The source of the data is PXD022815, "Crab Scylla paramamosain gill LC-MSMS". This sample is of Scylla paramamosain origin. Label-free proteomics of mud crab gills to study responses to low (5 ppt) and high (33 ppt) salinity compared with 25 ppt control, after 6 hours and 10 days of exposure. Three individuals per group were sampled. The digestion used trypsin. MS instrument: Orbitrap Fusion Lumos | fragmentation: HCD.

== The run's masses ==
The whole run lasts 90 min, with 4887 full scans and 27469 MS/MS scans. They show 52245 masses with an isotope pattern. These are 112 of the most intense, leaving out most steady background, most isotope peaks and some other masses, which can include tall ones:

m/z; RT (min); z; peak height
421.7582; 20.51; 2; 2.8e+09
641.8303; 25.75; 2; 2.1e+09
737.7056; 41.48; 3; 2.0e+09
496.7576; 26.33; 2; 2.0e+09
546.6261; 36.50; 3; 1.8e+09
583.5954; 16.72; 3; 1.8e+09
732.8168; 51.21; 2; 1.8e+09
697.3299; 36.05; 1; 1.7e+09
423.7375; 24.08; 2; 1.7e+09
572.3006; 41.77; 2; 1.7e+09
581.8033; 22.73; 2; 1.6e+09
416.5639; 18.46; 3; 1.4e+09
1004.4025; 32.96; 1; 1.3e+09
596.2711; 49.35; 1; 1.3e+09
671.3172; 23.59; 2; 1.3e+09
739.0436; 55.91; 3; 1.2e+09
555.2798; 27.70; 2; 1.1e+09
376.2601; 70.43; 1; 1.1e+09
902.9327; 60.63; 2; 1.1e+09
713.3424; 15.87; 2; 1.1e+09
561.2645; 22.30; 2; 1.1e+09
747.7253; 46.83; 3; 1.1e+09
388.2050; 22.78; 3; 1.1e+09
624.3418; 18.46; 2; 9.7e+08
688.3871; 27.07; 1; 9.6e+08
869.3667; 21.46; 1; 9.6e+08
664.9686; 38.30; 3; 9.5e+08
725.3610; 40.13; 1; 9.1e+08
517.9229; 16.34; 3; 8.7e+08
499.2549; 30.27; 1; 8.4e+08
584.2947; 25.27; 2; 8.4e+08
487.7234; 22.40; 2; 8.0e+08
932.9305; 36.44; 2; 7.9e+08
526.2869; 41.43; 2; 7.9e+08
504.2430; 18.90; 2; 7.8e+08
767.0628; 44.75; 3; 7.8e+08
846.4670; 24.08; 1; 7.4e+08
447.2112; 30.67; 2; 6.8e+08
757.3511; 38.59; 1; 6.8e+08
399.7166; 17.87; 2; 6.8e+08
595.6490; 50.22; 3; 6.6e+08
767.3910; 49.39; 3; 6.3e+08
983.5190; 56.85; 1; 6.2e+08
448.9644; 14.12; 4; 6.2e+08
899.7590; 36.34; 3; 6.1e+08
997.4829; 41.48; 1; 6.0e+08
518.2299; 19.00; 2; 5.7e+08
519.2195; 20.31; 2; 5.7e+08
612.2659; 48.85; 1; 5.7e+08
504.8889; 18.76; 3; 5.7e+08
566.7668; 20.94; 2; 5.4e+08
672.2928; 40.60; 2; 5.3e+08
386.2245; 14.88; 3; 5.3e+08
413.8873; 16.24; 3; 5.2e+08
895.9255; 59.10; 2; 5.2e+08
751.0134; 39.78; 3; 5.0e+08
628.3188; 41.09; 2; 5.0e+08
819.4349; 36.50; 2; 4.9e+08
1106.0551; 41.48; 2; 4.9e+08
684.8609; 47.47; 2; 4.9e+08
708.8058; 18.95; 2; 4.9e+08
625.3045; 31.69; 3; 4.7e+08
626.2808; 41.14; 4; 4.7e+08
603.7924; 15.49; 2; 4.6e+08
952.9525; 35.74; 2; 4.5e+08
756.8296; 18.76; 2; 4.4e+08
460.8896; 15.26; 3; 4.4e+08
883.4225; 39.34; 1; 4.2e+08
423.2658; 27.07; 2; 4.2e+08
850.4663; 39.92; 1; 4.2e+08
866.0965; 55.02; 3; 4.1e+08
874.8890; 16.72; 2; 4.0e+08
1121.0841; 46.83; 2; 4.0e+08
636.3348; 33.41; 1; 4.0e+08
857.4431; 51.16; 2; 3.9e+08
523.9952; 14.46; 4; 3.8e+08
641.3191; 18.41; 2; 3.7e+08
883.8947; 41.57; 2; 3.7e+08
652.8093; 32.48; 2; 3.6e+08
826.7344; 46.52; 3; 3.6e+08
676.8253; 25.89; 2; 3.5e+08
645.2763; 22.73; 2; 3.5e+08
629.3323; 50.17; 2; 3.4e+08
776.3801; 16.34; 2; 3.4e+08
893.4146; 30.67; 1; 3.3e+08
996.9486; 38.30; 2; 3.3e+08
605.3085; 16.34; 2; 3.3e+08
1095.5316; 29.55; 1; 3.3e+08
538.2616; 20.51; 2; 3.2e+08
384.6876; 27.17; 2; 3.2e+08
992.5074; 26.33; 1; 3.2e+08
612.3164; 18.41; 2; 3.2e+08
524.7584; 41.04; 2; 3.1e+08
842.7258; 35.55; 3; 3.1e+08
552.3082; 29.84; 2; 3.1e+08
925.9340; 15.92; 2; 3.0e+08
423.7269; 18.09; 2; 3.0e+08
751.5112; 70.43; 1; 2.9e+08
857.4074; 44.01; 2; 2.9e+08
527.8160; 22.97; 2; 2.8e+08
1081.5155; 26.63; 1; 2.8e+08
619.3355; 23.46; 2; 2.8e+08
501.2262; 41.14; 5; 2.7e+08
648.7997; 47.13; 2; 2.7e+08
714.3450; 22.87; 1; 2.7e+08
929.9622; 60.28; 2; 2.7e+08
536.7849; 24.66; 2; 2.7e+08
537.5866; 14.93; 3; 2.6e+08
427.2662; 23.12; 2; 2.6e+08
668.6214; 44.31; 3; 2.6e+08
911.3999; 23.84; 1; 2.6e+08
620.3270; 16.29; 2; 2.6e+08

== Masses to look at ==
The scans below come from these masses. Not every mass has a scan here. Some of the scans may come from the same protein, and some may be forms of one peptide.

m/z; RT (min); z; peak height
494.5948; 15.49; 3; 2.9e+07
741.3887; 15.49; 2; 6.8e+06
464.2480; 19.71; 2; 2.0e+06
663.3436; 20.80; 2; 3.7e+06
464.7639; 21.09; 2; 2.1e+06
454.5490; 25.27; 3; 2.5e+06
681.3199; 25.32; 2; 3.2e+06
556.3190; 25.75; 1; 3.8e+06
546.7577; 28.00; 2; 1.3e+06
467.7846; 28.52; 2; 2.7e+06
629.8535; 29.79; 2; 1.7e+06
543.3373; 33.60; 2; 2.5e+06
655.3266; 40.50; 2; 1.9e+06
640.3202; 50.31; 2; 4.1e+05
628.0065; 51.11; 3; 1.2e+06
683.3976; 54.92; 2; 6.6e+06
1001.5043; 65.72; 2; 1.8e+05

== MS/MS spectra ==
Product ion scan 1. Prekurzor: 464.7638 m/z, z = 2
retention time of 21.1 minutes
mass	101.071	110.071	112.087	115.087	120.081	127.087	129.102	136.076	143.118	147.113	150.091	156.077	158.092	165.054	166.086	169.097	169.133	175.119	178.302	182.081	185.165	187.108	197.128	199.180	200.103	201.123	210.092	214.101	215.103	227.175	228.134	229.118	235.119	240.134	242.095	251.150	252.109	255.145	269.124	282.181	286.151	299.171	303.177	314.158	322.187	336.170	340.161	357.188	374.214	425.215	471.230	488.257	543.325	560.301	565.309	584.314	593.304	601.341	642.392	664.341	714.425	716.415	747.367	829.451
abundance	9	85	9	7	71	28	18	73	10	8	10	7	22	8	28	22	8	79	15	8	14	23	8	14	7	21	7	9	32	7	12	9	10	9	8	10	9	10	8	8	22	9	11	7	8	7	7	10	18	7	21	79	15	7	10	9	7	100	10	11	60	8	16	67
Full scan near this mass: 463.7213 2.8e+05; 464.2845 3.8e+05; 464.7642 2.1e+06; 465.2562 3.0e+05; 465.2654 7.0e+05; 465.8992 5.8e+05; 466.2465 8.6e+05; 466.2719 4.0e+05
Peptide: VDILNAQR [99%]
Protein: Medium-chain acyl-CoA ligase ACSF2, mitochondrial (O3P69_000400, A0AAW0UW32)
Fragment ions:
mz,ion
101.071,imm Q
112.087,imm R-NH3
158.092,y1-NH3
175.119,y1
187.108,a2
199.180,int(IL-CO)
200.103,int(AQ)
201.123,int(DI-CO)
215.103,b2
227.175,int(IL)
228.134,int(LN)
229.118,int(DI)
286.151,y2-NH3
299.171,int(LNA)
303.177,y2
357.188,y3-NH3
374.214,y3
471.230,y4-NH3
488.257,y4
584.314,y5-NH3
601.341,y5
714.425,y6
829.451,y7

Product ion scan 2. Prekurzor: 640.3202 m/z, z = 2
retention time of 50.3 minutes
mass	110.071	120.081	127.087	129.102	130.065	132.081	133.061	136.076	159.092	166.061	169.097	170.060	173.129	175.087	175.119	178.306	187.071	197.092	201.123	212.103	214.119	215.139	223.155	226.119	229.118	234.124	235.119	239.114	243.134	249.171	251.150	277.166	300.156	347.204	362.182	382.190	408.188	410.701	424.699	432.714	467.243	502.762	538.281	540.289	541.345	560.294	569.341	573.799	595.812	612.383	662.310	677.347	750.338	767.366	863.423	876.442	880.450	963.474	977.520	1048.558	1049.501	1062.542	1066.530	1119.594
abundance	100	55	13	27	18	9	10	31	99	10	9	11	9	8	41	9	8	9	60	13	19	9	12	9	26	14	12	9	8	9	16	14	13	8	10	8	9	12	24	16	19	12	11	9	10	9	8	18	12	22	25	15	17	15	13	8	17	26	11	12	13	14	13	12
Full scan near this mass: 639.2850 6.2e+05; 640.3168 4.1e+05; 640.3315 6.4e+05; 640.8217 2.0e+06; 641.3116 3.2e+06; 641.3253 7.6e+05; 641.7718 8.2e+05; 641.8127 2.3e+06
Peptide: unidentified

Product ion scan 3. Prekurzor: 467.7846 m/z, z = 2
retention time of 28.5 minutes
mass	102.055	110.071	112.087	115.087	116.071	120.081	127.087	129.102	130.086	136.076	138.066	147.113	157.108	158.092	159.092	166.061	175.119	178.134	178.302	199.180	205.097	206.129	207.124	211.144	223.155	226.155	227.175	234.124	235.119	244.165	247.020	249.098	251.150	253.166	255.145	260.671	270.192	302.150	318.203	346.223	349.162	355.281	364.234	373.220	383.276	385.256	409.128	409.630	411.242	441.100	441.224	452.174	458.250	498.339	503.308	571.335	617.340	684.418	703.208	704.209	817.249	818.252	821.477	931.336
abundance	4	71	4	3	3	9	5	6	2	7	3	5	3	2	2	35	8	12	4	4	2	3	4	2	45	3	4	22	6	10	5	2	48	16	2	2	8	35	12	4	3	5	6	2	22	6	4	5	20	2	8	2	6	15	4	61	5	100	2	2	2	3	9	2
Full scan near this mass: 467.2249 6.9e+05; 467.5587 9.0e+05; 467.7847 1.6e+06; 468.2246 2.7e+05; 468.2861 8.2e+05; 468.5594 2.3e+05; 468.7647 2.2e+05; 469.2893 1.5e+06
Peptide: IHILRPW [99%]
Protein: Basement membrane-specific heparan sulfate proteoglycan core protein-like (O3P69_003489, A0AAW0UHW4)
Fragment ions:
mz,ion
110.071,imm H
112.087,imm R-NH3
159.092,imm W
199.180,int(IL-CO)
205.097,y1
223.155,a2
227.175,int(IL)
251.150,b2
270.192,int(LR)
302.150,y2
346.223,b3-H2O
364.234,b3
383.276,int(ILR)
411.242,y6 2+
441.224,y3-NH3
458.250,y3
571.335,y4
684.418,y5
821.477,y6

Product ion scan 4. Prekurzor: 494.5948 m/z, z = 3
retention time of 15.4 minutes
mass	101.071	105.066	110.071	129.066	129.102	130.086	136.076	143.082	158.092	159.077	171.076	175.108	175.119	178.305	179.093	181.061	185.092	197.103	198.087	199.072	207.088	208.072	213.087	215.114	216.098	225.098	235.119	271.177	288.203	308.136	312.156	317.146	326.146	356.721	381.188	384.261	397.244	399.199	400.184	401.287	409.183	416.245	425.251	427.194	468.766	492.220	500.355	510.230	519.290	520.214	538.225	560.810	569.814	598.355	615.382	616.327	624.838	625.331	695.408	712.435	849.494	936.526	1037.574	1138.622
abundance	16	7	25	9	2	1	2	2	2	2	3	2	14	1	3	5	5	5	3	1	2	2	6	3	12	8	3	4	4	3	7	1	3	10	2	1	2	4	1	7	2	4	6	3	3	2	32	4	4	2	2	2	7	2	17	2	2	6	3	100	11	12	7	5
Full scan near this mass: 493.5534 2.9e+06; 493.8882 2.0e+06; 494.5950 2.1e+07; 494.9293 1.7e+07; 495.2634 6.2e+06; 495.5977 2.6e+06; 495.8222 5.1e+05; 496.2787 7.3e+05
Peptide: GASQTTSHPDVIIR [99%]
Protein: Basement membrane-specific heparan sulfate proteoglycan core protein-like (O3P69_003489, A0AAW0UHW4)
Fragment ions:
mz,ion
101.071,a2
110.071,imm H
129.066,b2
158.092,y1-NH3
159.077,int(AS)
175.119,y1
185.092,int(PD-CO)
197.103,int(SH-CO)
198.087,b3-H2O
207.088,int(SH-H2O)
213.087,int(PD)
216.098,b3
225.098,int(SH)
235.119,int(HP)
271.177,y2-NH3
288.203,y2
312.156,int(PDV)
317.146,int(SQT)
326.146,b4-H2O
356.721,y6 2+
384.261,y3-NH3
401.287,y3
416.245,y7-H2O 2+
425.251,y7 2+
427.194,b5-H2O
468.766,y8 2+
500.355,y4
519.290,y9 2+
560.810,y10-H2O 2+
569.814,y10 2+
598.355,y5-NH3
615.382,y5
624.838,y11-H2O 2+
625.331,y11-NH3 2+
695.408,y6-NH3
712.435,y6
849.494,y7
936.526,y8
1037.574,y9
1138.622,y10

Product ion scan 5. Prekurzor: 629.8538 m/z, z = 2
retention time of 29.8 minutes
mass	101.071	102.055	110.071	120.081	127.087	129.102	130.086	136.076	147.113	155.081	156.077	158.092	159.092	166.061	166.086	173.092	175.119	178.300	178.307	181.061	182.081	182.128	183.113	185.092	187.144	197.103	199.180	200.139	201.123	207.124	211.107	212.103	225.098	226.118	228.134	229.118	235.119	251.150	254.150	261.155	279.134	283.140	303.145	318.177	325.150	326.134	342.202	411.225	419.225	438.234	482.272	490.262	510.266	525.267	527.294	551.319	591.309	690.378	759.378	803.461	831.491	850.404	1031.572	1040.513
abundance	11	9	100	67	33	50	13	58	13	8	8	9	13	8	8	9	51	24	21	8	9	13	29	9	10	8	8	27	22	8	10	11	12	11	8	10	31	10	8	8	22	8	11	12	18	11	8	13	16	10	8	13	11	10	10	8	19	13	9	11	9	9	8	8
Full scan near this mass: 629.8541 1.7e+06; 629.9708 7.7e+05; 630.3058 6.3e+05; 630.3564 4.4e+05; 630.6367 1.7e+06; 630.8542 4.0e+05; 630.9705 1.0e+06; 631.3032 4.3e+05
Peptide: QVDILVTATGNK [99%]
Protein: Adenosylhomocysteinase (O3P69_002437, A0AAW0UNQ7)
Fragment ions:
mz,ion
101.071,a1
129.102,y1-H2O
130.086,y1-NH3
147.113,y1
200.139,a2
211.107,b2-NH3
228.134,b2
261.155,y2
318.177,y3
325.150,b3-H2O
326.134,b3-NH3
342.202,int(DIL)
419.225,y4
438.234,b4-H2O
490.262,y5
551.319,b5-H2O
591.309,y6
690.378,y7
803.461,y8
1031.572,y10

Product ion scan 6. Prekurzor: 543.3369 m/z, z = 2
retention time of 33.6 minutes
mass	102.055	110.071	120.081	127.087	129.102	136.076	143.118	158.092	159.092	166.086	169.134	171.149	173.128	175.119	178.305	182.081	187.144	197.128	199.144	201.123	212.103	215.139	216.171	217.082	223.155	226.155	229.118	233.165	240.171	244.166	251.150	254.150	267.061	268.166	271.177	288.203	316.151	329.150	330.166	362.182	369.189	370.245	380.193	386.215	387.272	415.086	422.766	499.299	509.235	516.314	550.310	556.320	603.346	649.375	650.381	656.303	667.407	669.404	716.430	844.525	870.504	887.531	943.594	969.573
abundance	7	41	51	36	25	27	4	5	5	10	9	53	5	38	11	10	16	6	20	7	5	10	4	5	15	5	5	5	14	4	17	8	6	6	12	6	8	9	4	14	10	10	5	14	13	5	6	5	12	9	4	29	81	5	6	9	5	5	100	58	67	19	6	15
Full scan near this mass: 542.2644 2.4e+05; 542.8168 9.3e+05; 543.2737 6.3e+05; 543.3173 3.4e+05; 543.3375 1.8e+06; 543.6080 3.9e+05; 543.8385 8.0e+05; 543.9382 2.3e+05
Peptide: VVK(+43.01)LSEVIR [85%] or (+43.01)-VVKLSEVIR [5%]
Protein: Adenosylhomocysteinase (O3P69_002437, A0AAW0UNQ7)
Fragment ions (best match):
mz,ion
102.055,imm E
158.092,y1-NH3
171.149,a2
173.128,int(LS-CO)
175.119,y1
199.144,b2
201.123,int(LS)
217.082,int(SE)
229.118,int(EV)
233.165,b4-H2O 2+
271.177,y2-NH3
288.203,y2
316.151,int(SEV)
330.166,int(LSE)
370.245,b3
387.272,y3
516.314,y4
603.346,y5
716.430,y6
870.504,y7-NH3
887.531,y7
969.573,y8-NH3

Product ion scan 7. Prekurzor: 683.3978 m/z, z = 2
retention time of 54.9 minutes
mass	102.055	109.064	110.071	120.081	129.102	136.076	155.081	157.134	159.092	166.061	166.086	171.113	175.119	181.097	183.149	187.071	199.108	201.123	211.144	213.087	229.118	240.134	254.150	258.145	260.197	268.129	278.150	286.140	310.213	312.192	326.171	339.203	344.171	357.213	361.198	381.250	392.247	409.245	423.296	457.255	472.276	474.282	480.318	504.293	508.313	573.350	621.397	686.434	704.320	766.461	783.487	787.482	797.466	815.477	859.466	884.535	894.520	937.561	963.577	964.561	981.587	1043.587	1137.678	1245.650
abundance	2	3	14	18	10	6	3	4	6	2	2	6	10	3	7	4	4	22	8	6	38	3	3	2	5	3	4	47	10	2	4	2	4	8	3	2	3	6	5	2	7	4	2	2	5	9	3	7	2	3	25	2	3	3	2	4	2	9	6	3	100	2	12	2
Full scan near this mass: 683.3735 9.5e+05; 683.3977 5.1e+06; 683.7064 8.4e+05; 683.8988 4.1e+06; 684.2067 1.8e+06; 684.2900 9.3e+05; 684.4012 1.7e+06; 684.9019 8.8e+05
Peptide: VEGVPTPIVLWR [99%]
Protein: Basement membrane-specific heparan sulfate proteoglycan core protein-like (O3P69_003489, A0AAW0UHW4)
Fragment ions:
mz,ion
102.055,imm E
159.092,imm W
171.113,int(PT-CO)
175.119,y1
181.097,int(PT-H2O)
183.149,int(PI-CO)
187.071,int(EG)
199.108,int(PT)
201.123,a2
211.144,int(PI)
229.118,b2
254.150,int(GVP)
258.145,a3
268.129,b3-H2O
286.140,b3
310.213,int(PIV)
312.192,int(TPI)
344.171,y2-NH3
361.198,y2
392.247,y6 2+
409.245,int(PTPI)
423.296,int(PIVL)
457.255,y3-NH3
474.282,y3
508.313,int(PTPIV)
573.350,y4
621.397,int(PTPIVL)
686.434,y5
766.461,y6-NH3
783.487,y6
884.535,y7
963.577,y8-H2O
964.561,y8-NH3
981.587,y8
1137.678,y10
Looks chimeric with: ALYRPITLDSDAFLPDIK, 3+, precursor 683.37. Ions: y2 260.197, y4 472.276, b4 504.293, b7 815.477, b9 1043.587, b11 1245.650

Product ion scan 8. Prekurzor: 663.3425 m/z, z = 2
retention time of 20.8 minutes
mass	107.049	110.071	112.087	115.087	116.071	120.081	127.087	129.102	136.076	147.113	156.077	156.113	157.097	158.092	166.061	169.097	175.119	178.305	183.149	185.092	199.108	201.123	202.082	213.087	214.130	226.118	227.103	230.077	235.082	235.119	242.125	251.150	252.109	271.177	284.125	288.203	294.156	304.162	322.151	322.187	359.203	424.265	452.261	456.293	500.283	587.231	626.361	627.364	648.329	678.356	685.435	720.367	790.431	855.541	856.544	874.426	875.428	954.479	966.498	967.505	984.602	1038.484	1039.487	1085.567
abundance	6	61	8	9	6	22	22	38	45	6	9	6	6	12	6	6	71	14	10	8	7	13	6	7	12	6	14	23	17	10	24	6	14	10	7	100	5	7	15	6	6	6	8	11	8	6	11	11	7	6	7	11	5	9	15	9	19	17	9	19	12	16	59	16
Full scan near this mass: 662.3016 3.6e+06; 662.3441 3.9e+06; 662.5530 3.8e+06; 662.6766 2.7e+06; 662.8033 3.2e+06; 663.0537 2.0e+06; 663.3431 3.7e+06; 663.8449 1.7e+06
Peptide: (+27.99)-GRPLPEGSTDIR [30%]
Protein: Basement membrane-specific heparan sulfate proteoglycan core protein-like (O3P69_003489, A0AAW0UHW4), if the peptide is right
Fragment ions:
mz,ion
112.087,imm R-NH3
158.092,y1-NH3
175.119,y1
214.130,a2
242.125,b2
271.177,y2-NH3
284.125,int(PEG)
288.203,y2
322.151,b3-NH3
424.265,a4
452.261,b4
587.231,int(PEGSTD)
648.329,y6
678.356,b6
874.426,y8
1038.484,b10

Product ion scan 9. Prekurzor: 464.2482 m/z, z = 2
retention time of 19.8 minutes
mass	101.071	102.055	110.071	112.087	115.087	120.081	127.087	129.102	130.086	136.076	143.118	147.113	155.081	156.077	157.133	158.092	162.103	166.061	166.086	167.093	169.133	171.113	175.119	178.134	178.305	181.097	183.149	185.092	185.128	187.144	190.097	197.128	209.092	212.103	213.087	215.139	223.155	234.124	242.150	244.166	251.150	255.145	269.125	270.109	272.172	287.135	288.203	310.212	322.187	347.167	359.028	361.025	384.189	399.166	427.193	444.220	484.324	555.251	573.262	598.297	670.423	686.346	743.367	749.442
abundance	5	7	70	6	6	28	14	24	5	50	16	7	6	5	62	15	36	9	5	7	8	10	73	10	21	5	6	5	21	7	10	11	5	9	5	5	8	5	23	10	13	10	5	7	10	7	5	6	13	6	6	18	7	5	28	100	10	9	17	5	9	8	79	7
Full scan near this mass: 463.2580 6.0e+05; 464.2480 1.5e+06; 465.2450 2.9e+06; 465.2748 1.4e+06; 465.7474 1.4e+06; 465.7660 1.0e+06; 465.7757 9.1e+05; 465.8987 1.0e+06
Peptide: ALGLEPGDR [99%]
Protein: Medium-chain acyl-CoA ligase ACSF2, mitochondrial (O3P69_000400, A0AAW0UW32)
Fragment ions:
mz,ion
102.055,imm E
112.087,imm R-NH3
127.087,int(PG-CO)
143.118,int(LG-CO)
155.081,int(PG)
157.133,a2
158.092,y1-NH3
171.113,int(LG)
175.119,y1
185.128,b2
242.150,b3
270.109,int(PGD)
287.135,y5 2+
347.167,y3
427.193,y4-NH3
444.220,y4
555.251,y5-H2O
573.262,y5
686.346,y6
743.367,y7

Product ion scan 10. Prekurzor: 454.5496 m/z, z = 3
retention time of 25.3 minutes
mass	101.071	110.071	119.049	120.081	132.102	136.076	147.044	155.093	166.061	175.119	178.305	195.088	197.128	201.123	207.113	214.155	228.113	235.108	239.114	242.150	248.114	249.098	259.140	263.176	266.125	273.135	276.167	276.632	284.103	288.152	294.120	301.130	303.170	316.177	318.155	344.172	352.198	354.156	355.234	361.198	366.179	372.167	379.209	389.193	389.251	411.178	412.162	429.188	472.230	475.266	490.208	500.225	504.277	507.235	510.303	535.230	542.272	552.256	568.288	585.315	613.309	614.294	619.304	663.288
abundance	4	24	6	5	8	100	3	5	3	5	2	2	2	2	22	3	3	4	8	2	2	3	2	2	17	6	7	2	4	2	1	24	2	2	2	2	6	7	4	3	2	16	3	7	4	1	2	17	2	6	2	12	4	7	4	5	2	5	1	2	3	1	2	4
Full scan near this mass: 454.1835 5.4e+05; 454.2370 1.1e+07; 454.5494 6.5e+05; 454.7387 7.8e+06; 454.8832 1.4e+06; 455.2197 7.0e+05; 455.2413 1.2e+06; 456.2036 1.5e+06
Peptide: THLFDEDDITR [98%]
Protein: Class II aldolase/adducin N-terminal domain-containing protein (O3P69_017612, A0AAW0TXE0)
Fragment ions:
mz,ion
110.071,imm H
120.081,imm F
175.119,y1
239.114,b2
259.140,y2-NH3
276.167,y2
352.198,b3
389.251,y3
504.277,y4
614.294,b5
619.304,y5

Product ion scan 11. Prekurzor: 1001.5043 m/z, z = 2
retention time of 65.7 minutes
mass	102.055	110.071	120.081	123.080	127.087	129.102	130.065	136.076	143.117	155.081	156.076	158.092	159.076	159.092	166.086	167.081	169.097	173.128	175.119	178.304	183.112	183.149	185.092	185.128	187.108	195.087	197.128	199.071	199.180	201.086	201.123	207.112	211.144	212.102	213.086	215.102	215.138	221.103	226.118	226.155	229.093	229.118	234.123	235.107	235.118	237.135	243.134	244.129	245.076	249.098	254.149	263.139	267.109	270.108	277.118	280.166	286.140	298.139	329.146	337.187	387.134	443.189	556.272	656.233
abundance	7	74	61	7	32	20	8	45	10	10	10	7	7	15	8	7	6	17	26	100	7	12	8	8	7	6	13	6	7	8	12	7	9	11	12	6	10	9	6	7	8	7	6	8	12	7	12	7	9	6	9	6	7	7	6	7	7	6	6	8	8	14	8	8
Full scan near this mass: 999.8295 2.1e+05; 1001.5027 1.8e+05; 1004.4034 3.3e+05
Peptide: unidentified

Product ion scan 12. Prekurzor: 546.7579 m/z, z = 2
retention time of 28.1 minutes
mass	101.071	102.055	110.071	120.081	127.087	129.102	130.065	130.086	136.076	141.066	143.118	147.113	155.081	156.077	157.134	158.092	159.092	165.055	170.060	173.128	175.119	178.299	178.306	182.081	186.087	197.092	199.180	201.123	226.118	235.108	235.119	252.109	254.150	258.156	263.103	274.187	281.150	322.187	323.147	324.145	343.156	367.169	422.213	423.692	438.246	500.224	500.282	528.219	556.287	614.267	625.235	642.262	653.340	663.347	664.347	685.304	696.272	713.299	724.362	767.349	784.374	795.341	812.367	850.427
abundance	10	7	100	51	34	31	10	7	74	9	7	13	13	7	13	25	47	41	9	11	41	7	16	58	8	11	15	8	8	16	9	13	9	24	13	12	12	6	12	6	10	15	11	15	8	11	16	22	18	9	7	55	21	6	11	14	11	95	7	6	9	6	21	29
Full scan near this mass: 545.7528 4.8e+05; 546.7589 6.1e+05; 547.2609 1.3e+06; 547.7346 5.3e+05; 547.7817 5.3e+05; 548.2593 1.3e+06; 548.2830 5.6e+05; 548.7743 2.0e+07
Peptide: DFQHNAVVY [99%]
Protein: Class II aldolase/adducin N-terminal domain-containing protein (O3P69_017612, A0AAW0TXE0)
Fragment ions:
mz,ion
101.071,imm Q
110.071,imm H
120.081,imm F
136.076,imm Y
158.092,int(NA-CO)
182.081,y1
186.087,int(NA)
235.108,a2
252.109,int(HN)
263.103,b2
281.150,y2
323.147,int(HNA)
422.213,int(HNAV)
500.224,a4
528.219,b4
614.267,a5
625.235,b5-NH3
642.262,b5
685.304,a6
696.272,b6-NH3
713.299,b6
784.374,a7
795.341,b7-NH3
812.367,b7

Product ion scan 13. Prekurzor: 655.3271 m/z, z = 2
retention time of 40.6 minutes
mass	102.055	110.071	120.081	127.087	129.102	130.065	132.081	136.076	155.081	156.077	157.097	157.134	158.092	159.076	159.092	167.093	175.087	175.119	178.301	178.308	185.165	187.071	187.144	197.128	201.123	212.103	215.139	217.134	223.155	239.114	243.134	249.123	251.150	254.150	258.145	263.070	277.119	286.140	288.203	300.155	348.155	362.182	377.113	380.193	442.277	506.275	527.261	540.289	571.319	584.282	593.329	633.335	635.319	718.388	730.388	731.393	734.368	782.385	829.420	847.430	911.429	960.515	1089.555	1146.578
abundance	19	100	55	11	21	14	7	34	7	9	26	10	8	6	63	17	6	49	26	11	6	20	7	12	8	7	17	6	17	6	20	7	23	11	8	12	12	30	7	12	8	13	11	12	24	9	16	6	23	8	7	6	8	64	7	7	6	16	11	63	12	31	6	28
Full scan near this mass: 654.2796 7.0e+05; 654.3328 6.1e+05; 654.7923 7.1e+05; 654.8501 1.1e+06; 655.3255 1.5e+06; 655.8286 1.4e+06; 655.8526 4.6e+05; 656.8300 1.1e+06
Peptide: VGELEFEALM(+15.99)R [99%]
Protein: Class II aldolase/adducin N-terminal domain-containing protein (O3P69_017612, A0AAW0TXE0)
Fragment ions:
mz,ion
102.055,imm E
120.081,imm F
129.102,a2
157.097,b2
158.092,y1-NH3
175.119,y1
258.145,a3
286.140,b3
300.155,int(GEL)
348.155,int(FEA)
442.277,y4-CH4SO
506.275,y4
571.319,y5-CH4SO
635.319,y5
718.388,y6-CH4SO
782.385,y6
847.430,y7-CH4SO
911.429,y7
960.515,y8-CH4SO
1089.555,y9-CH4SO
1146.578,y10-CH4SO

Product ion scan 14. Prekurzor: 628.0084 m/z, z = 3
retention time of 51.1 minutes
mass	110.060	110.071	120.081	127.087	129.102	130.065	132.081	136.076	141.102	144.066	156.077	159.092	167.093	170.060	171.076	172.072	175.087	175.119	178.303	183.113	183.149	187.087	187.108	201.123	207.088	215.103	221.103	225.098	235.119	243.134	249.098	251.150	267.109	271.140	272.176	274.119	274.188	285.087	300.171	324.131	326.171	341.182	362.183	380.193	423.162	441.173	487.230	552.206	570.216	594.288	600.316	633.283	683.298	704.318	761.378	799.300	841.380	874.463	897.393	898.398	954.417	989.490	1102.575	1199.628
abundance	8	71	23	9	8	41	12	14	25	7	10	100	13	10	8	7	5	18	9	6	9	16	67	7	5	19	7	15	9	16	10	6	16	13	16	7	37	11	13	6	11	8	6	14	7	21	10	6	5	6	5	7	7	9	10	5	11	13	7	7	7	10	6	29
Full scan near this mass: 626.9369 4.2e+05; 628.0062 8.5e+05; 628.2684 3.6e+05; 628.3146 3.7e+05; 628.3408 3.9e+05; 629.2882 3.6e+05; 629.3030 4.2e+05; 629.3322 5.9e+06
Peptide: LWVGNLPLDIKEDDVR [98%]
Protein: Glycerol kinase 5 (O3P69_016676, A0AAW0SY08)
Fragment ions:
mz,ion
159.092,imm W
175.119,y1
271.140,int(VGN)
272.176,a2
274.188,y2
300.171,b2
326.171,int(PLD)
600.316,y10 2+
633.283,y5
761.378,y6
874.463,y7
989.490,y8
1102.575,y9
1199.628,y10

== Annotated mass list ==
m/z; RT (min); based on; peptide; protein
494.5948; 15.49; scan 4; GASQTTSHPDVIIR; Basement membrane-specific heparan sulfate proteoglycan core protein-like (A0AAW0UHW4)
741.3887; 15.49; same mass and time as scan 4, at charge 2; GASQTTSHPDVIIR; Basement membrane-specific heparan sulfate proteoglycan core protein-like (A0AAW0UHW4)
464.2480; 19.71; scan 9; ALGLEPGDR; Medium-chain acyl-CoA ligase ACSF2, mitochondrial (A0AAW0UW32)
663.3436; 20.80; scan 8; (+27.99)-GRPLPEGSTDIR (only a guess); Basement membrane-specific heparan sulfate proteoglycan core protein-like (A0AAW0UHW4), if the peptide is right
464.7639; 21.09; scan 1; VDILNAQR; Medium-chain acyl-CoA ligase ACSF2, mitochondrial (A0AAW0UW32)
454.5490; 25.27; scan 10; THLFDEDDITR; Class II aldolase/adducin N-terminal domain-containing protein (A0AAW0TXE0)
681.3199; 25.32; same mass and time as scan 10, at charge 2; THLFDEDDITR; Class II aldolase/adducin N-terminal domain-containing protein (A0AAW0TXE0)
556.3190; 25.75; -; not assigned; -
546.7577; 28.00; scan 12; DFQHNAVVY; Class II aldolase/adducin N-terminal domain-containing protein (A0AAW0TXE0)
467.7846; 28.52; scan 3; IHILRPW; Basement membrane-specific heparan sulfate proteoglycan core protein-like (A0AAW0UHW4)
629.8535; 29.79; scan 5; QVDILVTATGNK; Adenosylhomocysteinase (A0AAW0UNQ7)
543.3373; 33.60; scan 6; VVK(+43.01)LSEVIR (site uncertain); Adenosylhomocysteinase (A0AAW0UNQ7)
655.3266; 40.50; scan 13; VGELEFEALM(+15.99)R; Class II aldolase/adducin N-terminal domain-containing protein (A0AAW0TXE0)
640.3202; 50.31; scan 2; not assigned; -
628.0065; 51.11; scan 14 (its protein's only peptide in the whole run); LWVGNLPLDIKEDDVR; Glycerol kinase 5 (A0AAW0SY08) (rests on one peptide)
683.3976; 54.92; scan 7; VEGVPTPIVLWR; Basement membrane-specific heparan sulfate proteoglycan core protein-like (A0AAW0UHW4)
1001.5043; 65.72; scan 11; not assigned; -

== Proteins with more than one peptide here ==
- Scans 1 and 9: 2 peptides of Medium-chain acyl-CoA ligase ACSF2, mitochondrial (O3P69_000400, A0AAW0UW32). These scans cover residues 112-120 and 353-360 of its 607 residues.
- Scans 3, 4 and 7: 3 peptides of Basement membrane-specific heparan sulfate proteoglycan core protein-like (O3P69_003489, A0AAW0UHW4). These scans cover residues 94-100, 1993-2004 and 2200-2213 of its 2412 residues. Scan 8 may belong here too.
- Scans 5 and 6: 2 peptides of Adenosylhomocysteinase (O3P69_002437, A0AAW0UNQ7). These scans cover residues 345-365 of its 518 residues.
- Scans 10, 12 and 13: 3 peptides of Class II aldolase/adducin N-terminal domain-containing protein (O3P69_017612, A0AAW0TXE0). These scans cover residues 371-381, 420-430 and 568-576 of its 898 residues.